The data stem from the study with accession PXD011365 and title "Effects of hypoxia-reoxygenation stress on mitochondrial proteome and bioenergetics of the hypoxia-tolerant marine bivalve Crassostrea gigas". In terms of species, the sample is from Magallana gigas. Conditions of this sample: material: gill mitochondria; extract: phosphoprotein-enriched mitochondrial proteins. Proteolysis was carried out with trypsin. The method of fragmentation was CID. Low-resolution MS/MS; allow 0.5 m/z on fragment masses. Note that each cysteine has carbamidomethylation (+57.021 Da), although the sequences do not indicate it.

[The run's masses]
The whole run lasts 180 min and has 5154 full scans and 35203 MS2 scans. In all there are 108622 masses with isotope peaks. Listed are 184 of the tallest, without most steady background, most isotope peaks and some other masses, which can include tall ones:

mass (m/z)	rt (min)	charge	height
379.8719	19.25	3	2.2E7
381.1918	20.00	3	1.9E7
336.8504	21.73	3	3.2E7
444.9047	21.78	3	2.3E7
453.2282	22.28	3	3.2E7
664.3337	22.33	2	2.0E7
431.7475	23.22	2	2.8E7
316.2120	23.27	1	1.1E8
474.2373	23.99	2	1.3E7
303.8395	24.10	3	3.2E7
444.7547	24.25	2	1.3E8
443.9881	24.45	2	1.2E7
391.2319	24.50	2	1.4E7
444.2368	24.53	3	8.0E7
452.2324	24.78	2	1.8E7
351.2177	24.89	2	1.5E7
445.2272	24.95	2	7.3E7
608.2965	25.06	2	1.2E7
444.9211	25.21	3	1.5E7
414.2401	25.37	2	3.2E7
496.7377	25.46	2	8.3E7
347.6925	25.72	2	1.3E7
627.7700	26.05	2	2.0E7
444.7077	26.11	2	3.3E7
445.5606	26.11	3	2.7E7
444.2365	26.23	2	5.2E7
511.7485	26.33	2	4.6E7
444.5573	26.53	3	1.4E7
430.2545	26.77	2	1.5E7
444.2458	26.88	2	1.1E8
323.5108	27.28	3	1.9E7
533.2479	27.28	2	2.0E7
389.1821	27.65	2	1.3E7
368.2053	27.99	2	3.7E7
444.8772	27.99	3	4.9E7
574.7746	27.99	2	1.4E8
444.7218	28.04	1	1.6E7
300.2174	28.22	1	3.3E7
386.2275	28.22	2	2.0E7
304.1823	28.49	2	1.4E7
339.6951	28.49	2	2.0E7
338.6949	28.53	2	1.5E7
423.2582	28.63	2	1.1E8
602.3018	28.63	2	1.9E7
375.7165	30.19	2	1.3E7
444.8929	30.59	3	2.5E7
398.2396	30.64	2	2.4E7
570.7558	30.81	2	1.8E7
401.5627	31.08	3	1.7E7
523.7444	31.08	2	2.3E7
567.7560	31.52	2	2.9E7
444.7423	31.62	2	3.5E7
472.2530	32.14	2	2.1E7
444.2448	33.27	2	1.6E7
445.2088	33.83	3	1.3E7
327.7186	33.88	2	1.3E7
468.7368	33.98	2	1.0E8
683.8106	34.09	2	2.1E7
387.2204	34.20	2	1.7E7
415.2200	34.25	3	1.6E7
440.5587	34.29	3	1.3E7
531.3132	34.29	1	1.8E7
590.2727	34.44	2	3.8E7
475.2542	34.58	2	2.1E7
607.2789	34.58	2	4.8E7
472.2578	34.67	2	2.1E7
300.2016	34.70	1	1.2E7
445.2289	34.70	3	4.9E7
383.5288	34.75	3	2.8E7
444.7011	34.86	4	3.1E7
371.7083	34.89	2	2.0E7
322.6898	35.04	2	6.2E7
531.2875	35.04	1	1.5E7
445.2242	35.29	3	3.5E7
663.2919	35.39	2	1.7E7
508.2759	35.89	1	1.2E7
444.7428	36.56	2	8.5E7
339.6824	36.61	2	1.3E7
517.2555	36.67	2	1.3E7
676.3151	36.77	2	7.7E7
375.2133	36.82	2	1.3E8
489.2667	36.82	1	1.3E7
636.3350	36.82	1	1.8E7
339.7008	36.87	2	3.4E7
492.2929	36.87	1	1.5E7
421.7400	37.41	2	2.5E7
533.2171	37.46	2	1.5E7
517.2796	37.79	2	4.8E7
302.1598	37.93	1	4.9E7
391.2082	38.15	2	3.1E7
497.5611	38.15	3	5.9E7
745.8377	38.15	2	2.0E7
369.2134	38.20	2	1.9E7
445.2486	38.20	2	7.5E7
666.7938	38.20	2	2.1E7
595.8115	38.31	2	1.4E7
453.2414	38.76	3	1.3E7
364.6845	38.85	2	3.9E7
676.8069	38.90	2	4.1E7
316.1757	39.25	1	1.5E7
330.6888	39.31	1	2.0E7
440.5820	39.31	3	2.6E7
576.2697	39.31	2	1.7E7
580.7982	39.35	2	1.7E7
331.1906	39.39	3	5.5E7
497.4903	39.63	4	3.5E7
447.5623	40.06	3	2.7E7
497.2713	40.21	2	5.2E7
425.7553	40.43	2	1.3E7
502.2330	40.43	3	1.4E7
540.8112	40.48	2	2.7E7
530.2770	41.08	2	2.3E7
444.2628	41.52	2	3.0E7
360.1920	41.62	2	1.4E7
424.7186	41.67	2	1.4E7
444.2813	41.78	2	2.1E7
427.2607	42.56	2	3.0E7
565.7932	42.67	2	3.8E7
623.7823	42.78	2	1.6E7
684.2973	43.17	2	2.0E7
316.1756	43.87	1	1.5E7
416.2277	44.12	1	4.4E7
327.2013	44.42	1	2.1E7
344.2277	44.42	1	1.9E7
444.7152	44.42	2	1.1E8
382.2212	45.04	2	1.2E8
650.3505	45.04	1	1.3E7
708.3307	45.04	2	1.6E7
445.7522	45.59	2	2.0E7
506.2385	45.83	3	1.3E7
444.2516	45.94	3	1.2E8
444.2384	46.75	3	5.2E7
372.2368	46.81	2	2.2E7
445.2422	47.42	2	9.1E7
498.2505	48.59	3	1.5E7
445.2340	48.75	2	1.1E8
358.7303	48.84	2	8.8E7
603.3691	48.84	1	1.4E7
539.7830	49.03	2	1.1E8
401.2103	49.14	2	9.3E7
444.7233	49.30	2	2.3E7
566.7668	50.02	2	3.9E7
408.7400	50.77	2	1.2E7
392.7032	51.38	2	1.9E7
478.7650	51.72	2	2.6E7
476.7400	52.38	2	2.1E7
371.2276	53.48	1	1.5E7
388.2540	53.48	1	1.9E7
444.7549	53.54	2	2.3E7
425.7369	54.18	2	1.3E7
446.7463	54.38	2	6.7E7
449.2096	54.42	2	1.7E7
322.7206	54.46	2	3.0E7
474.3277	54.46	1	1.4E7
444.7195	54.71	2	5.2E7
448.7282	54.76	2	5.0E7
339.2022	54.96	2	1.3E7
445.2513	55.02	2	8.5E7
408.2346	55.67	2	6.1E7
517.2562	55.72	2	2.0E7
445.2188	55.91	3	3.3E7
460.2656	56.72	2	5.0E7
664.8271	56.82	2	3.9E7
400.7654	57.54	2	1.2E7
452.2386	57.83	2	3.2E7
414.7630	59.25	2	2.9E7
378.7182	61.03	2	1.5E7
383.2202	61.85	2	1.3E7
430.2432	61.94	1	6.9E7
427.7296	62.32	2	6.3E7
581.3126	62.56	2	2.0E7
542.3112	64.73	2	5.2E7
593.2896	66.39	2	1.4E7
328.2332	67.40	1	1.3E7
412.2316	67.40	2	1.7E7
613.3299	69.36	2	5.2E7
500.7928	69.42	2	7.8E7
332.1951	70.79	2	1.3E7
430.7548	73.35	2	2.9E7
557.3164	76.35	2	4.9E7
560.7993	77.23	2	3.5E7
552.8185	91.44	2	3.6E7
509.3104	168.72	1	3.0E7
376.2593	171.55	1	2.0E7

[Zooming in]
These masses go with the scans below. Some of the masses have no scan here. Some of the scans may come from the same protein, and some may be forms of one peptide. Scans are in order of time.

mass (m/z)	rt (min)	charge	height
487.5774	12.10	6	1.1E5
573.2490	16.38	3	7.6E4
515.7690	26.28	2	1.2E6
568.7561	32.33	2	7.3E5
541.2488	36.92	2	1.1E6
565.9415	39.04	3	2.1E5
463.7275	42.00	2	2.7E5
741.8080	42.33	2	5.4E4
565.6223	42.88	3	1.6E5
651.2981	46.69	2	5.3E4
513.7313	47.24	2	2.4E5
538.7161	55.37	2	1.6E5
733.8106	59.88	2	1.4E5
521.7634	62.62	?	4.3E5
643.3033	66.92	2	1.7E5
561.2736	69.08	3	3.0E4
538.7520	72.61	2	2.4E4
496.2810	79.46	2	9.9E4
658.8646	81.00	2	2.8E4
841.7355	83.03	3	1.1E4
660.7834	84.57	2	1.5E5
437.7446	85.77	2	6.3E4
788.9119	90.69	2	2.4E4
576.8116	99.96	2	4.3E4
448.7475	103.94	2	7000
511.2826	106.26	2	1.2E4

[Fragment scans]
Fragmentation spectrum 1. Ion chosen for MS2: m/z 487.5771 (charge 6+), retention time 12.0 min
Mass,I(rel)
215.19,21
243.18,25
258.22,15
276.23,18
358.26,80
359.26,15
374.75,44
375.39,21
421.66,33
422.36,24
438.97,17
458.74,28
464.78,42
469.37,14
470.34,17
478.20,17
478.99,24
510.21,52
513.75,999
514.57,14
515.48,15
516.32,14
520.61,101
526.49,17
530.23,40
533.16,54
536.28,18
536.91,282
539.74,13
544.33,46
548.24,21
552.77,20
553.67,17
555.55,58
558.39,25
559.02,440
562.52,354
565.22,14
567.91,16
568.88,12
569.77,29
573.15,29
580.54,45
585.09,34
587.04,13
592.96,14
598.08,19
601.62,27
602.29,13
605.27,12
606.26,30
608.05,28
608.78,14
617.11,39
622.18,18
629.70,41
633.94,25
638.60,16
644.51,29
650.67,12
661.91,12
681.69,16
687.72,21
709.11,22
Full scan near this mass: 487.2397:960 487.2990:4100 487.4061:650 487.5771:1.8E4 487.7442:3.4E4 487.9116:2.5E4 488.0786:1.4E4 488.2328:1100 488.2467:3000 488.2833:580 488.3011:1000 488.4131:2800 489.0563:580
Candidates, best first: unidentified

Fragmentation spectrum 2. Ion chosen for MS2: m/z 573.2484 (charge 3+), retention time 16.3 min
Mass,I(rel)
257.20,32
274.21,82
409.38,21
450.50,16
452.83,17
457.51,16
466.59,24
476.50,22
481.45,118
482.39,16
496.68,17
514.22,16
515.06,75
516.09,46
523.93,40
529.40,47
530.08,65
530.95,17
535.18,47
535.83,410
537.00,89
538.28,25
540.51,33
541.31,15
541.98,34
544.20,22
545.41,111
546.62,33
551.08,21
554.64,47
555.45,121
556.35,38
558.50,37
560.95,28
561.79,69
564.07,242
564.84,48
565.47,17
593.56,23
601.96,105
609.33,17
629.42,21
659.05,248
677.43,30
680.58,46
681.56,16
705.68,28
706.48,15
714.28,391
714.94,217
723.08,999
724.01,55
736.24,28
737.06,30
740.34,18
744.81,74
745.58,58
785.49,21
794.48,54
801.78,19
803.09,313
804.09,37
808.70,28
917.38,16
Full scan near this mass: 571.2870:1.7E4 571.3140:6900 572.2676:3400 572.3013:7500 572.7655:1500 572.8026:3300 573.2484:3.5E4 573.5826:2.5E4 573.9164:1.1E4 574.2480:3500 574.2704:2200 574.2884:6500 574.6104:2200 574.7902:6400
Candidates, best first:
#1 ICQNLQGSHACNCR 99%
Protein: Fibrillin-1 (A0A8W8NHU5, Magallana gigas)
Peaks accounted for: 481.45 y8²⁺, 545.41 y9²⁺, 601.96 y10²⁺, 659.05 y11²⁺, 723.08 y12²⁺, 803.09 y13²⁺, 535.83 y13³⁺, 274.21 b2, 629.42 b5, 555.45 b10²⁺, 714.28 y12-H2O²⁺ or y12-NH3²⁺

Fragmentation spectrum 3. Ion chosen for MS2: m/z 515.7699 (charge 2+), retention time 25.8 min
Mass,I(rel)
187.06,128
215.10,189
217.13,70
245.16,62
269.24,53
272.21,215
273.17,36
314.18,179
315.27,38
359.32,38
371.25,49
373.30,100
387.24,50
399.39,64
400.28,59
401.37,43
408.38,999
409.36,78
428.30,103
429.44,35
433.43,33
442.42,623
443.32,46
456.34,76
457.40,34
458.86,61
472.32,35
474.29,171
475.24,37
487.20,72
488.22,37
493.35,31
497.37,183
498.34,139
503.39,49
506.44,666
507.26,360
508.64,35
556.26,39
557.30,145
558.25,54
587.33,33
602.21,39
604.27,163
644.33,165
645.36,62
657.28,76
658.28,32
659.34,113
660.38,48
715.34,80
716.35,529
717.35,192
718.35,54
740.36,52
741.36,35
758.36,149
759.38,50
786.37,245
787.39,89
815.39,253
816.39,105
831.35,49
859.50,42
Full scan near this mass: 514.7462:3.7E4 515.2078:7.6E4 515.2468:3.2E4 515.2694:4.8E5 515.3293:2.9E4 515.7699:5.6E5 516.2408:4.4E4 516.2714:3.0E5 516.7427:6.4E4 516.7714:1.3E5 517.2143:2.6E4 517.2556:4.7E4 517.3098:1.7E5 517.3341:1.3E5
Candidates, best first:
#1 DVVGGQTTPR isolated at M+1 99%
Protein: Eukaryotic translation initiation factor 4 gamma 1 (A0A8W8KB31, Magallana gigas)
Peaks accounted for: 272.21 y2, 373.30 y3, 474.29 y4, 659.34 y6, 716.35 y7, 815.39 y8, 408.38 y8²⁺, 215.10 b2, 314.18 b3, 371.25 b4, 428.30 b5, 556.26 b6, 657.28 b7, 758.36 b8, 456.34 y4-H2O, 740.36 b8-H2O, 187.06 a2, 506.44 parent-H2O²⁺, 429.44 b5 13C, 475.24 y4 13C, 658.28 b7 13C, 660.38 y6 13C, 717.35 y7 13C, 759.38 b8 13C, 816.39 y8 13C

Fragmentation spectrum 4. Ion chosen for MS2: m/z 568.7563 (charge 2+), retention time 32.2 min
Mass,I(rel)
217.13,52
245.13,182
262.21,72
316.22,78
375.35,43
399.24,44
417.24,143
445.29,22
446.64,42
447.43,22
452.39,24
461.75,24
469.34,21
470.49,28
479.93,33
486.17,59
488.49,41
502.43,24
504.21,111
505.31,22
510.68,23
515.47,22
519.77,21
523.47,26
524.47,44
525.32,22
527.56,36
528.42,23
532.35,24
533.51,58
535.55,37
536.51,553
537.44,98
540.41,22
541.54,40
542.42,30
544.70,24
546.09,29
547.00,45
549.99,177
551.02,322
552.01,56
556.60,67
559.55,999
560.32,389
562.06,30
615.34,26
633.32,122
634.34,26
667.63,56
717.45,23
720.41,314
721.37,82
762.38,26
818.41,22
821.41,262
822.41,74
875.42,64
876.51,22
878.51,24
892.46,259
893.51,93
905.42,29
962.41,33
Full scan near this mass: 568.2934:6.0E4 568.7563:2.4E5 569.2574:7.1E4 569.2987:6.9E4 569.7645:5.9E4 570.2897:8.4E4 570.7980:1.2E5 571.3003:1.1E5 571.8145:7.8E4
Candidates, best first:
#1 DEATSEELSR 99%
Protein: Uncharacterized protein (A0A8W8I7E6, Magallana gigas)
Peaks accounted for: 262.21 y2, 375.35 y3, 720.41 y6, 821.41 y7, 892.46 y8, 245.13 b2, 316.22 b3, 417.24 b4, 504.21 b5, 762.38 b7, 962.41 b9, 399.24 b4-H2O, 217.13 a2, 633.32 b6 or y5, 559.55 parent-H2O²⁺, 505.31 b5 13C, 721.37 y6 13C, 822.41 y7 13C, 893.51 y8 13C

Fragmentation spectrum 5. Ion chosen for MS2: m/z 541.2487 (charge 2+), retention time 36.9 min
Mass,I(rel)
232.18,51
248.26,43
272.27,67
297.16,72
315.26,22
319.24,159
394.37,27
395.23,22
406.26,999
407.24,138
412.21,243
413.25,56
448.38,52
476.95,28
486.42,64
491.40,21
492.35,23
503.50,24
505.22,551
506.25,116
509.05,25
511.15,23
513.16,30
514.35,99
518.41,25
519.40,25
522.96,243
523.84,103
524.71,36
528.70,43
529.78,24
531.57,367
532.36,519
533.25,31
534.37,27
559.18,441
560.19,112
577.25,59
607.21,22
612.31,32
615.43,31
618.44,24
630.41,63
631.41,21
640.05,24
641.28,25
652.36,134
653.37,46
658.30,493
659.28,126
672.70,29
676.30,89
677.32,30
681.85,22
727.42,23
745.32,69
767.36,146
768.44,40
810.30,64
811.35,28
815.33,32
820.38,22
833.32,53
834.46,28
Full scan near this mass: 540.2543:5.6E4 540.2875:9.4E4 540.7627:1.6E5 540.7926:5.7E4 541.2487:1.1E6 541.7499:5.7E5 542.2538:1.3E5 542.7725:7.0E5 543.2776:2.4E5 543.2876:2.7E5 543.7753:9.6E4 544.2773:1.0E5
Candidates, best first:
#1 EGQDFVSSGR 99%
Protein: CARD domain-containing protein (A0A8W8LDB1, Magallana gigas)
Peaks accounted for: 232.18 y2, 319.24 y3, 406.26 y4, 505.22 y5, 652.36 y6, 767.36 y7, 315.26 b3, 577.25 b5, 676.30 b6, 297.16 b3-H2O, 412.21 b4-H2O, 559.18 b5-H2O, 658.30 b6-H2O, 745.32 b7-H2O, 833.32 b8-NH3, 532.36 parent-H2O²⁺, 407.24 y4 13C, 506.25 y5 13C, 653.37 y6 13C, 677.32 b6 13C, 768.44 y7 13C, 834.46 b8-NH3 13C

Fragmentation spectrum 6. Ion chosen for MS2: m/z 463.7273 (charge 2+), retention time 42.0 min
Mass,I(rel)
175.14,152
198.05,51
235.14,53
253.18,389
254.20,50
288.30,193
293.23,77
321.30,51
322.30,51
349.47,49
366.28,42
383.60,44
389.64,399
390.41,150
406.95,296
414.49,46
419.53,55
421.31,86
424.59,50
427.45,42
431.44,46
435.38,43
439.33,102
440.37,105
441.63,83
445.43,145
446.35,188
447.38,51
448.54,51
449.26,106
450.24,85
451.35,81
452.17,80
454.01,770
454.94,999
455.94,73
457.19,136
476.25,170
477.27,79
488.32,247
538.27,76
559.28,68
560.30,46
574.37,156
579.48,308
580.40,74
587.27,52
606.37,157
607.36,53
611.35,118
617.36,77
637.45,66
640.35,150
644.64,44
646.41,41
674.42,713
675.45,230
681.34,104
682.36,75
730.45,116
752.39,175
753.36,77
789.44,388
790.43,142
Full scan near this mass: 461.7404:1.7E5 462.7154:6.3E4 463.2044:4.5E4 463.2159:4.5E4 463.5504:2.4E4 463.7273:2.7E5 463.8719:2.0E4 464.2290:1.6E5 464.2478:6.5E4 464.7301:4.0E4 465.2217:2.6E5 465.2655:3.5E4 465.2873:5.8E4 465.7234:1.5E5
Candidates, best first:
#1 HDWVVDR 99%
Protein: Holocytochrome c-type synthase (CGI_10004088, K1PBV7, Magallana gigas)
Peaks accounted for: 175.14 y1, 488.32 y4, 674.42 y5, 789.44 y6, 253.18 b2, 439.33 b3, 538.27 b4, 637.45 b5, 752.39 b6, 235.14 b2-H2O, 454.94 parent-H2O²⁺, 675.45 y5 13C, 753.36 b6 13C, 790.43 y6 13C

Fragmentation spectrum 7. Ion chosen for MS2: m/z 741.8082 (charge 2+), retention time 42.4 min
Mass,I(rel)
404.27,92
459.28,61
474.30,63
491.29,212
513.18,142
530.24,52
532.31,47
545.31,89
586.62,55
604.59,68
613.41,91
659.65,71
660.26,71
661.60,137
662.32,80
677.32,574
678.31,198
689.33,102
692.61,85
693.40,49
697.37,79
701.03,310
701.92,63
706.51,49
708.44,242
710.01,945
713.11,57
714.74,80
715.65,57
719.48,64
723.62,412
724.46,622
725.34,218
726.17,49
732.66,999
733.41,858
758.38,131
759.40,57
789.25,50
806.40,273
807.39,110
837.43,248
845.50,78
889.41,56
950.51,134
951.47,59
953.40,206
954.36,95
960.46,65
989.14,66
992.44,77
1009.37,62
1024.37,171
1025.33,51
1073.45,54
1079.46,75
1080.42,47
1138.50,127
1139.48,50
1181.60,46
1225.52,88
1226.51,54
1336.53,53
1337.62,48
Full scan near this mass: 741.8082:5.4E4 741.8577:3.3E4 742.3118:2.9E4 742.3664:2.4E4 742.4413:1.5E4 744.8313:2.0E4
Candidates, best first:
#1 CPSNAM[+15.9949]EWSSAAR 99%
Protein: Uncharacterized protein (CGI_10025090, K1RXE8, Magallana gigas)
Peaks accounted for: 404.27 y4, 491.29 y5, 677.32 y6, 806.40 y7, 953.40 y8, 1024.37 y9, 1138.50 y10, 1225.52 y11, 613.41 y11²⁺, 459.28 b4, 530.24 b5, 992.44 b8, 1079.46 b9, 474.30 y5-NH3, 513.18 b5-NH3, 789.25 b7-NH3, 732.66 parent-H2O²⁺, 678.31 y6 13C, 807.39 y7 13C, 954.36 y8 13C, 1025.33 y9 13C, 1080.42 b9 13C, 1139.48 y10 13C, 1226.51 y11 13C

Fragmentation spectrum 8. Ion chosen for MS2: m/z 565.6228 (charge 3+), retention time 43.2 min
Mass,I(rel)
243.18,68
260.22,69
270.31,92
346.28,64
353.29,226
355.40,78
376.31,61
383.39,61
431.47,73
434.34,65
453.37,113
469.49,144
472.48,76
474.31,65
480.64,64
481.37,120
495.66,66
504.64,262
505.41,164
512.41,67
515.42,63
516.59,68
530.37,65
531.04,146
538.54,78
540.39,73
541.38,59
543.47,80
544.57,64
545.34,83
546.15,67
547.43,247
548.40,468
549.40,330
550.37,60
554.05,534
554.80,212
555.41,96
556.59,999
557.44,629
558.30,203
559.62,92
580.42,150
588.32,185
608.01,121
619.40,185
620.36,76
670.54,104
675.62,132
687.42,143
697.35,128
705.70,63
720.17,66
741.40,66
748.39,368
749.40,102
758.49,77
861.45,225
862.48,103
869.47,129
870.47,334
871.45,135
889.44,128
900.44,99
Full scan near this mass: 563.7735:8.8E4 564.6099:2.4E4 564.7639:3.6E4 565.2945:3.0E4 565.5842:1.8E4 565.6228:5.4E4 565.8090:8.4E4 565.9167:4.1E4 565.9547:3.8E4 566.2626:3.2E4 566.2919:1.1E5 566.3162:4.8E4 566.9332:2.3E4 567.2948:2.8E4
Candidates, best first:
#1 EGRPPTDALAVNQGNR 90%
Protein: Uncharacterized protein (A0A8W8I7E6, Magallana gigas)
Peaks accounted for: 346.28 y3, 474.31 y4, 588.32 y5, 687.42 y6, 758.49 y7, 469.49 b9²⁺, 504.64 b10²⁺, 554.05 b11²⁺, 675.62 b13²⁺, 741.40 y7-NH3, 545.34 b11-H2O²⁺

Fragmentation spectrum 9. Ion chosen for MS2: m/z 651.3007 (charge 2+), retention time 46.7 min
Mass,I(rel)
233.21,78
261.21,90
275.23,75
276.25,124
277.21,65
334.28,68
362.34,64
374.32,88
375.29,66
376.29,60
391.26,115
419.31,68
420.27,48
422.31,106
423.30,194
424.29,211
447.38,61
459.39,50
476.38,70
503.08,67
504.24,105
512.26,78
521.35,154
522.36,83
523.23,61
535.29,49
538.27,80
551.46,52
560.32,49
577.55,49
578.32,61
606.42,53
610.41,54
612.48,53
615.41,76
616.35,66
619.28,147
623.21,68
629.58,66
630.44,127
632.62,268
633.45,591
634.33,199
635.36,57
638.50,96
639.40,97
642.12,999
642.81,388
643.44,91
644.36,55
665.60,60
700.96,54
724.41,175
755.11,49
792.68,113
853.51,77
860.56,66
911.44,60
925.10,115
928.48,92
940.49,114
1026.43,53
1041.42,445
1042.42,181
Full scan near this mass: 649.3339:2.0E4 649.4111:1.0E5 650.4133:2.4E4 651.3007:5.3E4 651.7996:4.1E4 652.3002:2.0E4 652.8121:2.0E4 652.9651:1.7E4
Candidates, best first:
#1 FLTSESM[+15.9949]VDEK 99%
Protein: Fibrillin-1 (A0A8W8NHU5, Magallana gigas)
Peaks accounted for: 276.25 y2, 391.26 y3, 724.41 y6, 853.51 y7, 940.49 y8, 1041.42 y9, 521.35 y9²⁺, 261.21 b2, 362.34 b3, 578.32 b5, 911.44 b8, 1026.43 b9, 374.32 y3-NH3, 619.28 y5-H2O, 560.32 b5-H2O, 233.21 a2, 334.28 a3, 642.12 parent-H2O²⁺, 1042.42 y9 13C

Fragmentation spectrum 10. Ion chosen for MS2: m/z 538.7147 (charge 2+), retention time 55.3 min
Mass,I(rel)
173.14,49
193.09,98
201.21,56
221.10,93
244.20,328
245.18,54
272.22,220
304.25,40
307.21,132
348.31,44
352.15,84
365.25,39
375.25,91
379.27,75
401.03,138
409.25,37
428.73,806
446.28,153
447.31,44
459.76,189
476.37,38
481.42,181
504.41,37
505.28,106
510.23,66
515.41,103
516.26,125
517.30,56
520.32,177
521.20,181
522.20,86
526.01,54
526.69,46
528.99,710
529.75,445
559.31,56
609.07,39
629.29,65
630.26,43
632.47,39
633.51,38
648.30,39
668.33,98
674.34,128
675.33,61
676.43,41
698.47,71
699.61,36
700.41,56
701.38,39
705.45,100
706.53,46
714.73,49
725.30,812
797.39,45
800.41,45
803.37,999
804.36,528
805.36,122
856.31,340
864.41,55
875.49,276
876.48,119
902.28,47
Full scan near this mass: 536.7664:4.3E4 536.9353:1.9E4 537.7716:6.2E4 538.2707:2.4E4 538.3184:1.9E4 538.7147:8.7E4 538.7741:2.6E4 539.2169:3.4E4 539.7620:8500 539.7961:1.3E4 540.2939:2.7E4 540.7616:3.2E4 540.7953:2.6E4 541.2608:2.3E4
Candidates, best first:
#1 GYMGECGFR 65%
#2 another sequence or form 35%
Protein: alanine transaminase (CGI_10016485, K1QAF3, Magallana gigas), if the peptide is right
Peaks accounted for: 379.27 y3, 668.33 y5, 725.30 y6, 856.31 y7, 428.73 y7²⁺, 221.10 b2, 352.15 b3, 409.25 b4, 902.28 b8, 304.25 y2-H2O, 520.32 b5-H2O, 193.09 a2

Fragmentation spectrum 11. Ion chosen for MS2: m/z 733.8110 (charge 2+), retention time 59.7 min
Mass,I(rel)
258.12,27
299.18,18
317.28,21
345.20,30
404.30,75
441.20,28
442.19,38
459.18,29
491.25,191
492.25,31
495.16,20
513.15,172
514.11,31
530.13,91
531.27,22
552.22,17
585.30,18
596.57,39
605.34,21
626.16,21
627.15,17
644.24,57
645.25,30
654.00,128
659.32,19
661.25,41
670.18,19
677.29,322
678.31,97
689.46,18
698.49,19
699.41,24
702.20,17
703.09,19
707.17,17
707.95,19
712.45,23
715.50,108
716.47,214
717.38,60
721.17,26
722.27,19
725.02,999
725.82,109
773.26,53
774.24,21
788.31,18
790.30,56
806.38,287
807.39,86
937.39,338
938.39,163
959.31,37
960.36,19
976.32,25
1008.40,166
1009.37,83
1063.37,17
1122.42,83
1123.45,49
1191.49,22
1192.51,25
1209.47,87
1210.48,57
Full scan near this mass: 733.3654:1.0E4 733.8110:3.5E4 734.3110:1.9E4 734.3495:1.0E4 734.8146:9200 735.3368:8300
Against scan 7, this peptide measures about 15.99 Da lighter. Shared peaks include that scan's b4, b5, y4, y5, y6 and y7. Shifted by that mass: scan 7's b8 to 976.32, b9 to 1063.37, y8 to 937.39, y9 to 1008.40, y10 to 1122.42.
Candidates, best first:
#1 CPSNAMEWSSAAR 99%
Protein: Uncharacterized protein (CGI_10025090, K1RXE8, Magallana gigas)
Peaks accounted for: 404.30 y4, 491.25 y5, 677.29 y6, 806.38 y7, 937.39 y8, 1008.40 y9, 1122.42 y10, 1209.47 y11, 605.34 y11²⁺, 654.00 y12²⁺, 258.12 b2, 345.20 b3, 459.18 b4, 530.13 b5, 661.25 b6, 790.30 b7, 976.32 b8, 1063.37 b9, 299.18 y3-H2O, 659.32 y6-H2O, 788.31 y7-H2O, 1191.49 y11-H2O, 1192.51 y11-NH3, 441.20 b4-H2O, 442.19 b4-NH3, 513.15 b5-NH3, 644.24 b6-NH3, 773.26 b7-NH3, 959.31 b8-NH3, 725.02 parent-H2O²⁺, 492.25 y5 13C, 514.11 b5-NH3 13C, 531.27 b5 13C, 645.25 b6-NH3 13C, 678.31 y6 13C, 774.24 b7-NH3 13C, 807.39 y7 13C, 938.39 y8 13C, 960.36 b8-NH3 13C, 1009.37 y9 13C, 1123.45 y10 13C, 1210.48 y11 13C

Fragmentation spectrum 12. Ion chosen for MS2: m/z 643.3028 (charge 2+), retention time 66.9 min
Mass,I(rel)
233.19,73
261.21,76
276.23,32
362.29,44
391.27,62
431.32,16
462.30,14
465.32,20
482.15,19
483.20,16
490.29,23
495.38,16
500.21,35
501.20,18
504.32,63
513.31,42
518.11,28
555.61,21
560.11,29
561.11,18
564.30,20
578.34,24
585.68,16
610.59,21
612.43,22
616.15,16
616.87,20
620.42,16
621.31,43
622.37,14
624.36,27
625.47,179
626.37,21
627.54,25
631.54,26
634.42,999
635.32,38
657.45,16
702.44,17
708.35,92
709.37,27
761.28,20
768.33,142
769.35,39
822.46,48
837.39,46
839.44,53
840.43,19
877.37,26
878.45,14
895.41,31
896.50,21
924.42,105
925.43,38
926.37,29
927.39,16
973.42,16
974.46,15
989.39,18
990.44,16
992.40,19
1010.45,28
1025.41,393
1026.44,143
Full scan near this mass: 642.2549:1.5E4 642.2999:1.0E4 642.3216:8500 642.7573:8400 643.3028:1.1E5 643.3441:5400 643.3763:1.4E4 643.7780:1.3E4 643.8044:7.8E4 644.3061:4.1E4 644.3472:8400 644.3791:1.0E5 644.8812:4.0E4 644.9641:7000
Compared with scan 9, this peptide measures about 16.00 Da lighter. Shared peaks include that scan's b2, b3, b5, y2 and y3. Moved by the same mass: scan 9's b8 to 895.41, b9 to 1010.45, y6 to 708.35, y7 to 837.39, y8 to 924.42.
Candidates, best first:
#1 FLTSESMVDEK 99%
Protein: Fibrillin-1 (A0A8W8NHU5, Magallana gigas)
Peaks accounted for: 276.23 y2, 391.27 y3, 490.29 y4, 621.31 y5, 708.35 y6, 837.39 y7, 924.42 y8, 1025.41 y9, 513.31 y9²⁺, 261.21 b2, 362.29 b3, 578.34 b5, 895.41 b8, 1010.45 b9, 877.37 b8-H2O, 233.19 a2, 768.33 a7, 634.42 parent-H2O²⁺, 622.37 y5 13C, 709.37 y6 13C, 878.45 b8-H2O 13C, 896.50 b8 13C, 925.43 y8 13C, 1026.44 y9 13C

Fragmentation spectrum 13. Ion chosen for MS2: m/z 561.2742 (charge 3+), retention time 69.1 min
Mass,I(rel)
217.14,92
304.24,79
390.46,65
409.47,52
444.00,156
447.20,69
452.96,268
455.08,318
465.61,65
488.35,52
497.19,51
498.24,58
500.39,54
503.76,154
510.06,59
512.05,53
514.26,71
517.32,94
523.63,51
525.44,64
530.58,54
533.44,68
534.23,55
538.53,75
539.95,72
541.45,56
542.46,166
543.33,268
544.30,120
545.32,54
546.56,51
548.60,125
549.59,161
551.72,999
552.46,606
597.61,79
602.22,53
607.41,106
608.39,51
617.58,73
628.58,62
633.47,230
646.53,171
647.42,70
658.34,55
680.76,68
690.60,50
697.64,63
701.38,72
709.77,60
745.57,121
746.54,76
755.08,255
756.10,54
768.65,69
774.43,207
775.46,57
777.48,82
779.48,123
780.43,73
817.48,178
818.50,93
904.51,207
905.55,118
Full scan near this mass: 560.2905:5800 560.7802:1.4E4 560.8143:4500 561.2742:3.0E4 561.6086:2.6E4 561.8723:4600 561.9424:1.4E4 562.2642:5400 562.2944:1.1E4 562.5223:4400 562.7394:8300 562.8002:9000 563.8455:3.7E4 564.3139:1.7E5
Candidates, best first:
#1 [+42.0106]-MDKGQGDYVEKLEK 99%
Protein: CARD domain-containing protein (A0A8W8LDB1, Magallana gigas)
Peaks accounted for: 517.32 y4, 646.53 y5, 745.57 y6, 455.08 y7²⁺, 633.47 y11²⁺, 697.64 y12²⁺, 755.08 y13²⁺, 602.22 b5, 774.43 b7, 768.65 b13²⁺, 746.54 y6 13C, 775.46 b7 13C

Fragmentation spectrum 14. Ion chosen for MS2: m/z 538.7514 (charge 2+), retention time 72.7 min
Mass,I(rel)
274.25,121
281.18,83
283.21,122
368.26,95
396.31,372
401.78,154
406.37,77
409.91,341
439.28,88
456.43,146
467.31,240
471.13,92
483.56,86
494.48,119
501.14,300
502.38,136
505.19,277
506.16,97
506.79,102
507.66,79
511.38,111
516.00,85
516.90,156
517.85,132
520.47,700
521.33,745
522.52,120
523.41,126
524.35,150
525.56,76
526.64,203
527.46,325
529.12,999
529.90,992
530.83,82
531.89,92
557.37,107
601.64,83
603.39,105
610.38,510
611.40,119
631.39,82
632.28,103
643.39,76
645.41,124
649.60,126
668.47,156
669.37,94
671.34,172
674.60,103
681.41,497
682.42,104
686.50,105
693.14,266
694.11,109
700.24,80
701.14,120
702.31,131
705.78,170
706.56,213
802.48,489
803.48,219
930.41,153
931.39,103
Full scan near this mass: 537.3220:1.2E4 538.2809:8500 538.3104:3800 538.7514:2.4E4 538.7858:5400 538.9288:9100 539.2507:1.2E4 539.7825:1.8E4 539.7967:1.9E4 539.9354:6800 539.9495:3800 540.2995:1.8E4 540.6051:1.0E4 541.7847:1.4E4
Candidates, best first:
#1 [-17.0265]-QFHAGFMQK 99%
Protein: alanine transaminase (CGI_10016485, K1QAF3, Magallana gigas)
Peaks accounted for: 406.37 y3, 610.38 y5, 681.41 y6, 409.91 y7²⁺, 483.56 y8²⁺, 396.31 b3, 467.31 b4, 524.35 b5, 671.34 b6, 802.48 b7, 930.41 b8, 368.26 a3, 643.39 a6, 611.40 y5 13C, 682.42 y6 13C, 803.48 b7 13C, 931.39 b8 13C

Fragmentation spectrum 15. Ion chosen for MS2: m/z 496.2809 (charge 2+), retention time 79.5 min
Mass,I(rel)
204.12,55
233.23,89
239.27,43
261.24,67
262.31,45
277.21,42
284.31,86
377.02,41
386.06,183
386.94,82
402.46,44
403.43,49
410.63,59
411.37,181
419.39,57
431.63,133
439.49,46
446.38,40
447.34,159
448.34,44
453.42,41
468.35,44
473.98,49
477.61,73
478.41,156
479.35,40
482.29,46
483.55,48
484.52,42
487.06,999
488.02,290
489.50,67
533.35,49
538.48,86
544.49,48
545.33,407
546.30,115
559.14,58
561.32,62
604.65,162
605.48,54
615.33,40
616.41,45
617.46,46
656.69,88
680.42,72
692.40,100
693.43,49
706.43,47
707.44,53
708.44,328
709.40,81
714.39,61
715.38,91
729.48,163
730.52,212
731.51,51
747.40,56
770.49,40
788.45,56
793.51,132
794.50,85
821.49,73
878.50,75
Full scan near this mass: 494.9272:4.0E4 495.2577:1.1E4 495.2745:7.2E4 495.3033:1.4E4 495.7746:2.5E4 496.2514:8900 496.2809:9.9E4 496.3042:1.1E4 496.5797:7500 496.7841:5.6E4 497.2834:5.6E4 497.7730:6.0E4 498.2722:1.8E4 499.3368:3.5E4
Candidates, best first:
#1 LYGIVANGGK 75%
#2 another sequence or form 25%
Protein: Beta-lactamase-related domain-containing protein (CGI_10014342, K1QA55, Magallana gigas), if the peptide is right
Peaks accounted for: 204.12 y2, 261.24 y3, 545.33 y6, 715.38 y8, 878.50 y9, 277.21 b2, 447.34 b4, 617.46 b6, 788.45 b8, 714.39 b7-NH3, 770.49 b8-H2O, 487.06 parent-H2O²⁺, 448.34 b4 13C

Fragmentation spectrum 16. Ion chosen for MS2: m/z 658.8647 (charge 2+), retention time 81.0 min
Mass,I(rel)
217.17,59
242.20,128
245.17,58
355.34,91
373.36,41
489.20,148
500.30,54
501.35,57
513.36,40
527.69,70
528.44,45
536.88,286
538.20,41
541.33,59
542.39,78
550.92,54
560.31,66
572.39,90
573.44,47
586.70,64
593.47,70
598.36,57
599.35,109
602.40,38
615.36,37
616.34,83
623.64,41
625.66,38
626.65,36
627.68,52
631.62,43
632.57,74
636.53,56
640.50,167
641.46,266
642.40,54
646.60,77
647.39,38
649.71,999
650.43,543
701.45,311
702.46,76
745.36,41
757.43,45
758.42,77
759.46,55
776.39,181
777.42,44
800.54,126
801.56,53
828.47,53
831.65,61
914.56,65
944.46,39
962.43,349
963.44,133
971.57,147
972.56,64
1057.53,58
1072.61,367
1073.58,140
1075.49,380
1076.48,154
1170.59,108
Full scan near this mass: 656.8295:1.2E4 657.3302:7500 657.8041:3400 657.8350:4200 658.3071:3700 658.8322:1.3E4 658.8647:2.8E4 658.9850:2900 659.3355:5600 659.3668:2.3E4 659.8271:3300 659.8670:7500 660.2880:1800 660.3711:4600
Candidates, best first:
#1 MLTGNVEAQLIK 99%
Protein: Caffeoyl-CoA O-methyltransferase (A0A8W8I2Y8, Magallana gigas)
Peaks accounted for: 373.36 y3, 501.35 y4, 572.39 y5, 701.45 y6, 800.54 y7, 914.56 y8, 971.57 y9, 1072.61 y10, 536.88 y10²⁺, 593.47 y11²⁺, 245.17 b2, 616.34 b6, 745.36 b7, 944.46 b9, 1057.53 b10, 1170.59 b11, 242.20 y2-H2O, 355.34 y3-H2O, 500.30 b5-NH3, 598.36 b6-H2O, 599.35 b6-NH3, 217.17 a2, 489.20 a5, 649.71 parent-H2O²⁺, 702.46 y6 13C, 801.56 y7 13C, 972.56 y9 13C, 1073.58 y10 13C

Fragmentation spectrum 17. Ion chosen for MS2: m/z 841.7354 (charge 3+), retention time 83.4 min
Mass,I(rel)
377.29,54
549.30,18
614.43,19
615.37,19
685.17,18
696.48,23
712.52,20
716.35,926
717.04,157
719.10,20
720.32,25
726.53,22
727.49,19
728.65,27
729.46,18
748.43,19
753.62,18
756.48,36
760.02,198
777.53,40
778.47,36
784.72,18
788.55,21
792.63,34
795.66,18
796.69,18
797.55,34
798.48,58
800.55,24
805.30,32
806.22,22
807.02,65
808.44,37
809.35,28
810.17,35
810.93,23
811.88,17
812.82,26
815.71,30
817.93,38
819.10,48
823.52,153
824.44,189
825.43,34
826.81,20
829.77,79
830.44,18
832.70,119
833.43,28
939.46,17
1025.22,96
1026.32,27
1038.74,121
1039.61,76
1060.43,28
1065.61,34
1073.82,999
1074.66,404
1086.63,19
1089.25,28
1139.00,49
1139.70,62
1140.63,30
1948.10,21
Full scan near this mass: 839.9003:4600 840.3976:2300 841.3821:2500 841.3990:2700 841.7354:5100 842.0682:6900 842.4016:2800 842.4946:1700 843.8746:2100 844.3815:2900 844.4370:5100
Candidates, best first:
#1 NMMPPPNQRPSPDQPFPLSTDR isolated at M+1 70%
#2 another sequence or form 30%
Protein: Holocytochrome c-type synthase (CGI_10004088, K1PBV7, Magallana gigas), if the peptide is right
Peaks accounted for: 1060.43 y9, 807.02 y14²⁺, 1025.22 y18²⁺, 1073.82 y19²⁺, 716.35 y19³⁺, 1139.00 y20²⁺, 760.02 y20³⁺, 377.29 b3

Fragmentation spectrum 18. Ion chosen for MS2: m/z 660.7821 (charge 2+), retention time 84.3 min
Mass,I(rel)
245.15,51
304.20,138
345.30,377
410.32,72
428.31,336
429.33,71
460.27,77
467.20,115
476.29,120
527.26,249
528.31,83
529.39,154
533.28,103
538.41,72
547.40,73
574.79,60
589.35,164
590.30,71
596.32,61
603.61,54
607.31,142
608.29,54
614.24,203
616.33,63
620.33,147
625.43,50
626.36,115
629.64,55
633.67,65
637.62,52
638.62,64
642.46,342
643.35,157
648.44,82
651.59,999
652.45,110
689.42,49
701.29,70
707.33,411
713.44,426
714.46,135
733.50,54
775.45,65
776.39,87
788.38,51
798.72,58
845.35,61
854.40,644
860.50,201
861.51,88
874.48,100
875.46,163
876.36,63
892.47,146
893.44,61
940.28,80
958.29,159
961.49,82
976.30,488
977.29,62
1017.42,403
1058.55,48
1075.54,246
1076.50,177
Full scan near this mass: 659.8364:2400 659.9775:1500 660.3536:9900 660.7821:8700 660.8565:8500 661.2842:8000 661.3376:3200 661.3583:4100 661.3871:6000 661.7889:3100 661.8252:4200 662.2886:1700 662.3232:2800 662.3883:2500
Candidates, best first:
#1 DGMYFSSGMPTK 99%
Protein: Fibrillin-1 (A0A8W8NHU5, Magallana gigas)
Peaks accounted for: 345.30 y3, 476.29 y4, 533.28 y5, 620.33 y6, 707.33 y7, 854.40 y8, 1017.42 y9, 574.79 y10²⁺, 304.20 b3, 467.20 b4, 614.24 b5, 701.29 b6, 788.38 b7, 845.35 b8, 976.30 b9, 689.42 y7-H2O, 596.32 b5-H2O, 958.29 b9-H2O, 651.59 parent-H2O²⁺, 977.29 b9 13C

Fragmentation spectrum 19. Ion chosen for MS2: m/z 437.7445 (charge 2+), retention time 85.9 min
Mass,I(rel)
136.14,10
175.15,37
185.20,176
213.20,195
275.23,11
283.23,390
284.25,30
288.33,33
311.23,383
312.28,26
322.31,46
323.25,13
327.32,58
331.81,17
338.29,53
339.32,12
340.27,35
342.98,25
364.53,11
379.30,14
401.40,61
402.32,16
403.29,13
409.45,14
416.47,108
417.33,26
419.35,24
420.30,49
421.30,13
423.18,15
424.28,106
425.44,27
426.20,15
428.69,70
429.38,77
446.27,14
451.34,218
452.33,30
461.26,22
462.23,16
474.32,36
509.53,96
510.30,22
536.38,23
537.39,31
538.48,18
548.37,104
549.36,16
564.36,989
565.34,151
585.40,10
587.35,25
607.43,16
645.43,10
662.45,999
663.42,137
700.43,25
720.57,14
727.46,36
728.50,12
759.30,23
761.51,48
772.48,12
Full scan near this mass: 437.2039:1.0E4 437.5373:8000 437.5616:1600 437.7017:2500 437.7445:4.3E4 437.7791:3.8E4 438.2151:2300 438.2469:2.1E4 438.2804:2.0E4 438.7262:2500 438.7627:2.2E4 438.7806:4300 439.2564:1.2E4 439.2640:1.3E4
Candidates, best first:
#1 DPNFILR 98%
Protein: Fibrillin-1 (A0A8W8NHU5, Magallana gigas)
Peaks accounted for: 175.15 y1, 288.33 y2, 401.40 y3, 548.37 y4, 662.45 y5, 213.20 b2, 327.32 b3, 474.32 b4, 587.35 b5, 700.43 b6, 185.20 a2, 402.32 y3 13C, 549.36 y4 13C, 663.42 y5 13C

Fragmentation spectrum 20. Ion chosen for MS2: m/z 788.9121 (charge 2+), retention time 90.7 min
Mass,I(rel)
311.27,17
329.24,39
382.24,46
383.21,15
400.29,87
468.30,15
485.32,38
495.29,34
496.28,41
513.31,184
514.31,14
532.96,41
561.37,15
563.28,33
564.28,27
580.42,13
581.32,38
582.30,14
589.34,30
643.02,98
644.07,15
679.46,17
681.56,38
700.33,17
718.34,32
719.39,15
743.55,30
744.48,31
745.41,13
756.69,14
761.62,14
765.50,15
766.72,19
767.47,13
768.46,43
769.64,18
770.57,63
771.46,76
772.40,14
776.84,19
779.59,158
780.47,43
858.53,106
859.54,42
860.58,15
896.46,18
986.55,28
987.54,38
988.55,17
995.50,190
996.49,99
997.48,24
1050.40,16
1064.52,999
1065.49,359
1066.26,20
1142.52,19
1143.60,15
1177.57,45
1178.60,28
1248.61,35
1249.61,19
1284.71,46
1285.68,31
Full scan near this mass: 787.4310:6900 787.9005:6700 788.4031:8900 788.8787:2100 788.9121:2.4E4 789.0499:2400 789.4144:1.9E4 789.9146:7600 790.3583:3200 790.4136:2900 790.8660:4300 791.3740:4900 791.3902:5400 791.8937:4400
Candidates, best first:
#1 SQIAIPAQGM[+15.9949]IEFR 99%
Protein: Transcriptional activator protein Pur-alpha (CGI_10018991, K1RWS2, Magallana gigas)
Peaks accounted for: 768.46 y6, 1064.52 y9, 532.96 y9²⁺, 1177.57 y10, 589.34 y10²⁺, 1248.61 y11, 329.24 b3, 400.29 b4, 513.31 b5, 382.24 b4-H2O, 495.29 b5-H2O, 496.28 b5-NH3, 995.50 b10-H2O, 485.32 a5, 779.59 parent-H2O²⁺, 514.31 b5 13C, 769.64 y6 13C, 1065.49 y9 13C, 1178.60 y10 13C, 1249.61 y11 13C

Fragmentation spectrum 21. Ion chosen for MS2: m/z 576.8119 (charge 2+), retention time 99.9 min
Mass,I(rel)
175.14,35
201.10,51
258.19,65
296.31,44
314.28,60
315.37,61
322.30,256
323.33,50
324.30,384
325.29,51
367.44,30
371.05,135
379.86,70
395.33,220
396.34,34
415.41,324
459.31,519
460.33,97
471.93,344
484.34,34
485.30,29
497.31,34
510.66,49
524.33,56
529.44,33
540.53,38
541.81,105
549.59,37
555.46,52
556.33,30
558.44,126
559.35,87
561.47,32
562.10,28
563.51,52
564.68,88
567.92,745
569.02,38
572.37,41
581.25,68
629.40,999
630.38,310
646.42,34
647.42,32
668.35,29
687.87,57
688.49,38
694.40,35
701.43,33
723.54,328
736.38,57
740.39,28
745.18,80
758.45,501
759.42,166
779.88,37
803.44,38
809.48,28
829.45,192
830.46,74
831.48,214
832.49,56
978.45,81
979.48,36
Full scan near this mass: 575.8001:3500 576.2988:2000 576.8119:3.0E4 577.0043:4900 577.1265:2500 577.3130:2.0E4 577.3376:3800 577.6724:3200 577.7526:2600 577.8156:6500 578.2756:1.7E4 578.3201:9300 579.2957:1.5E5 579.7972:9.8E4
Candidates, best first:
#1 [-17.0265]-QVLAEGLHFR 99%
Protein: Prohibitin (A0A8W8K0N9, Magallana gigas)
Peaks accounted for: 175.14 y1, 322.30 y2, 459.31 y3, 572.37 y4, 629.40 y5, 758.45 y6, 829.45 y7, 415.41 y7²⁺, 471.93 y8²⁺, 324.30 b3, 395.33 b4, 524.33 b5, 581.25 b6, 694.40 b7, 831.48 b8, 978.45 b9, 740.39 y6-H2O, 296.31 a3, 803.44 a8, 567.92 parent-H2O²⁺, 396.34 b4 13C, 460.33 y3 13C, 630.38 y5 13C, 759.42 y6 13C, 830.46 y7 13C, 832.49 b8 13C, 979.48 b9 13C

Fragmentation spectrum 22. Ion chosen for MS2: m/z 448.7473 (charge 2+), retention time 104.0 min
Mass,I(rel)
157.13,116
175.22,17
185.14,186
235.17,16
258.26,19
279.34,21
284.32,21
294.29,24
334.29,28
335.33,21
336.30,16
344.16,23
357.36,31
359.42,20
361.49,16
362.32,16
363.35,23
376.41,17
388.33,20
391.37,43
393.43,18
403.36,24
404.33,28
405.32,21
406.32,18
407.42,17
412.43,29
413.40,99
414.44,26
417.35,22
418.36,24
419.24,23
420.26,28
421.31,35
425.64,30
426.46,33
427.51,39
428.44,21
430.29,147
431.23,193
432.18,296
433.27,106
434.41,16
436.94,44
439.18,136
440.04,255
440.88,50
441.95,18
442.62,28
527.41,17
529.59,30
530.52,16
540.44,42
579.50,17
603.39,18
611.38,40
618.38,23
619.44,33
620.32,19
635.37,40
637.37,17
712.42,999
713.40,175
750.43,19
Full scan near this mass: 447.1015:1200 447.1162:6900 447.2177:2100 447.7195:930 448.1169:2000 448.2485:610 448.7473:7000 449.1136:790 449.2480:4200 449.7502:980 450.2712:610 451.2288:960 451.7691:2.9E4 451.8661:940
Candidates, best first:
#1 ALGDFVFK 50%
#2 AIGDFVFK 50%
Protein: Chondroitin sulfate proteoglycan 4 (CGI_10019237, K1RBA8, Magallana gigas)
Peaks accounted for, assuming the first: 294.29 y2, 540.44 y4, 712.42 y6, 413.40 y7²⁺, 185.14 b2, 357.36 b4, 157.13 a2, 440.04 parent-H2O²⁺, 713.40 y6 13C

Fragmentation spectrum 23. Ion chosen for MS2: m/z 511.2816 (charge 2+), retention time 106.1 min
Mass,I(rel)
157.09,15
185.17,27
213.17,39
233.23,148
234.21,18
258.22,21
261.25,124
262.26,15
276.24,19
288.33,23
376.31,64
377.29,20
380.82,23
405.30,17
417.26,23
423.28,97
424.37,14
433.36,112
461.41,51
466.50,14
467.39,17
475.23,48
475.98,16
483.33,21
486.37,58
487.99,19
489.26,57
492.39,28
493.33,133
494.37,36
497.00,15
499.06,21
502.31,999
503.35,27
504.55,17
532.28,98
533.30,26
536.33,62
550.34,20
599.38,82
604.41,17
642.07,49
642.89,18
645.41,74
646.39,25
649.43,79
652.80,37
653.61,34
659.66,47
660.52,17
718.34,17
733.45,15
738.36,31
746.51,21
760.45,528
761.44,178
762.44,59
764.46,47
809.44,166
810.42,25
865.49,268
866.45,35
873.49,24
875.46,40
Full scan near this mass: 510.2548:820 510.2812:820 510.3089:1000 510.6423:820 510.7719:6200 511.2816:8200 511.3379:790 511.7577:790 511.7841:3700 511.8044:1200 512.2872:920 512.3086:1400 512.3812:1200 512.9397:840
Candidates, best first:
#1 GVTDLIFEK 99%
Protein: Eukaryotic translation initiation factor 4 gamma 1 (A0A8W8KB31, Magallana gigas)
Peaks accounted for: 423.28 y3, 536.33 y4, 649.43 y5, 764.46 y6, 865.49 y7, 433.36 y7²⁺, 486.37 b5, 599.38 b6, 875.46 b8, 502.31 parent-H2O²⁺, 424.37 y3 13C, 866.45 y7 13C

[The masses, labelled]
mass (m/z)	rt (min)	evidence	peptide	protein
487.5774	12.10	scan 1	unknown	-
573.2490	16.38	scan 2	ICQNLQGSHACNCR	Fibrillin-1 (A0A8W8NHU5)
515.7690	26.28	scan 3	DVVGGQTTPR isolated at M+1	Eukaryotic translation initiation factor 4 gamma 1 (A0A8W8KB31)
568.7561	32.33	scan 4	DEATSEELSR	Uncharacterized protein (A0A8W8I7E6)
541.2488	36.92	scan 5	EGQDFVSSGR	CARD domain-containing protein (A0A8W8LDB1)
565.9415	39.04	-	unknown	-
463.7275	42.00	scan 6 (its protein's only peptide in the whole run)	HDWVVDR	Holocytochrome c-type synthase (K1PBV7) (rests on one peptide)
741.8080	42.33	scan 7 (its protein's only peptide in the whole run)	CPSNAM[+15.9949]EWSSAAR	Uncharacterized protein (K1RXE8) (rests on one peptide)
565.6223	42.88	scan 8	EGRPPTDALAVNQGNR	Uncharacterized protein (A0A8W8I7E6)
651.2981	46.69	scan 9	FLTSESM[+15.9949]VDEK	Fibrillin-1 (A0A8W8NHU5)
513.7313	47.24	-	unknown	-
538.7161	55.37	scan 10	GYMGECGFR (uncertain)	alanine transaminase (K1QAF3), if the peptide is right
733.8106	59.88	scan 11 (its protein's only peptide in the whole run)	CPSNAMEWSSAAR	Uncharacterized protein (K1RXE8) (rests on one peptide)
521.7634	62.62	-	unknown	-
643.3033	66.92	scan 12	FLTSESMVDEK	Fibrillin-1 (A0A8W8NHU5)
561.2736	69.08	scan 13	[+42.0106]-MDKGQGDYVEKLEK	CARD domain-containing protein (A0A8W8LDB1)
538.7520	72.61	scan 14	[-17.0265]-QFHAGFMQK	alanine transaminase (K1QAF3)
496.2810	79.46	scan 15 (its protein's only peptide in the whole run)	LYGIVANGGK (uncertain)	Beta-lactamase-related domain-containing protein (K1QA55), if the peptide is right (rests on one peptide)
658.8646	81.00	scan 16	MLTGNVEAQLIK	Caffeoyl-CoA O-methyltransferase (A0A8W8I2Y8)
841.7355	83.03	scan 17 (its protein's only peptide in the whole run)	NMMPPPNQRPSPDQPFPLSTDR isolated at M+1 (uncertain)	Holocytochrome c-type synthase (K1PBV7), if the peptide is right (rests on one peptide)
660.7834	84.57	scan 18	DGMYFSSGMPTK	Fibrillin-1 (A0A8W8NHU5)
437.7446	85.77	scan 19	DPNFILR	Fibrillin-1 (A0A8W8NHU5)
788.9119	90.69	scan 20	SQIAIPAQGM[+15.9949]IEFR	Transcriptional activator protein Pur-alpha (K1RWS2)
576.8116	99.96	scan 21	[-17.0265]-QVLAEGLHFR	Prohibitin (A0A8W8K0N9)
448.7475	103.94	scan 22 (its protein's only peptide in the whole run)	ALGDFVFK (I or L uncertain)	Chondroitin sulfate proteoglycan 4 (K1RBA8) (rests on one peptide)
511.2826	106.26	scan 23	GVTDLIFEK	Eukaryotic translation initiation factor 4 gamma 1 (A0A8W8KB31)

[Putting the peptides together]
- Scans 2, 9, 12, 18 and 19: 4 peptides of Fibrillin-1 (A0A8W8NHU5, Magallana gigas). These scans cover residues 1171-1177, 1209-1219, 1748-1761 and 2836-2847 of its 2937 residues.
- Scans 3 and 23: 2 peptides of Eukaryotic translation initiation factor 4 gamma 1 (A0A8W8KB31, Magallana gigas). These scans cover residues 812-820 and 1199-1208 of its 1604 residues.
- Scans 4 and 8: 2 peptides of Uncharacterized protein (A0A8W8I7E6, Magallana gigas). These scans cover residues 33-48 and 58-67 of its 151 residues.
- Scans 5 and 13: 2 peptides of CARD domain-containing protein (A0A8W8LDB1, Magallana gigas). These scans cover residues 1-14 and 58-67 of its 1449 residues.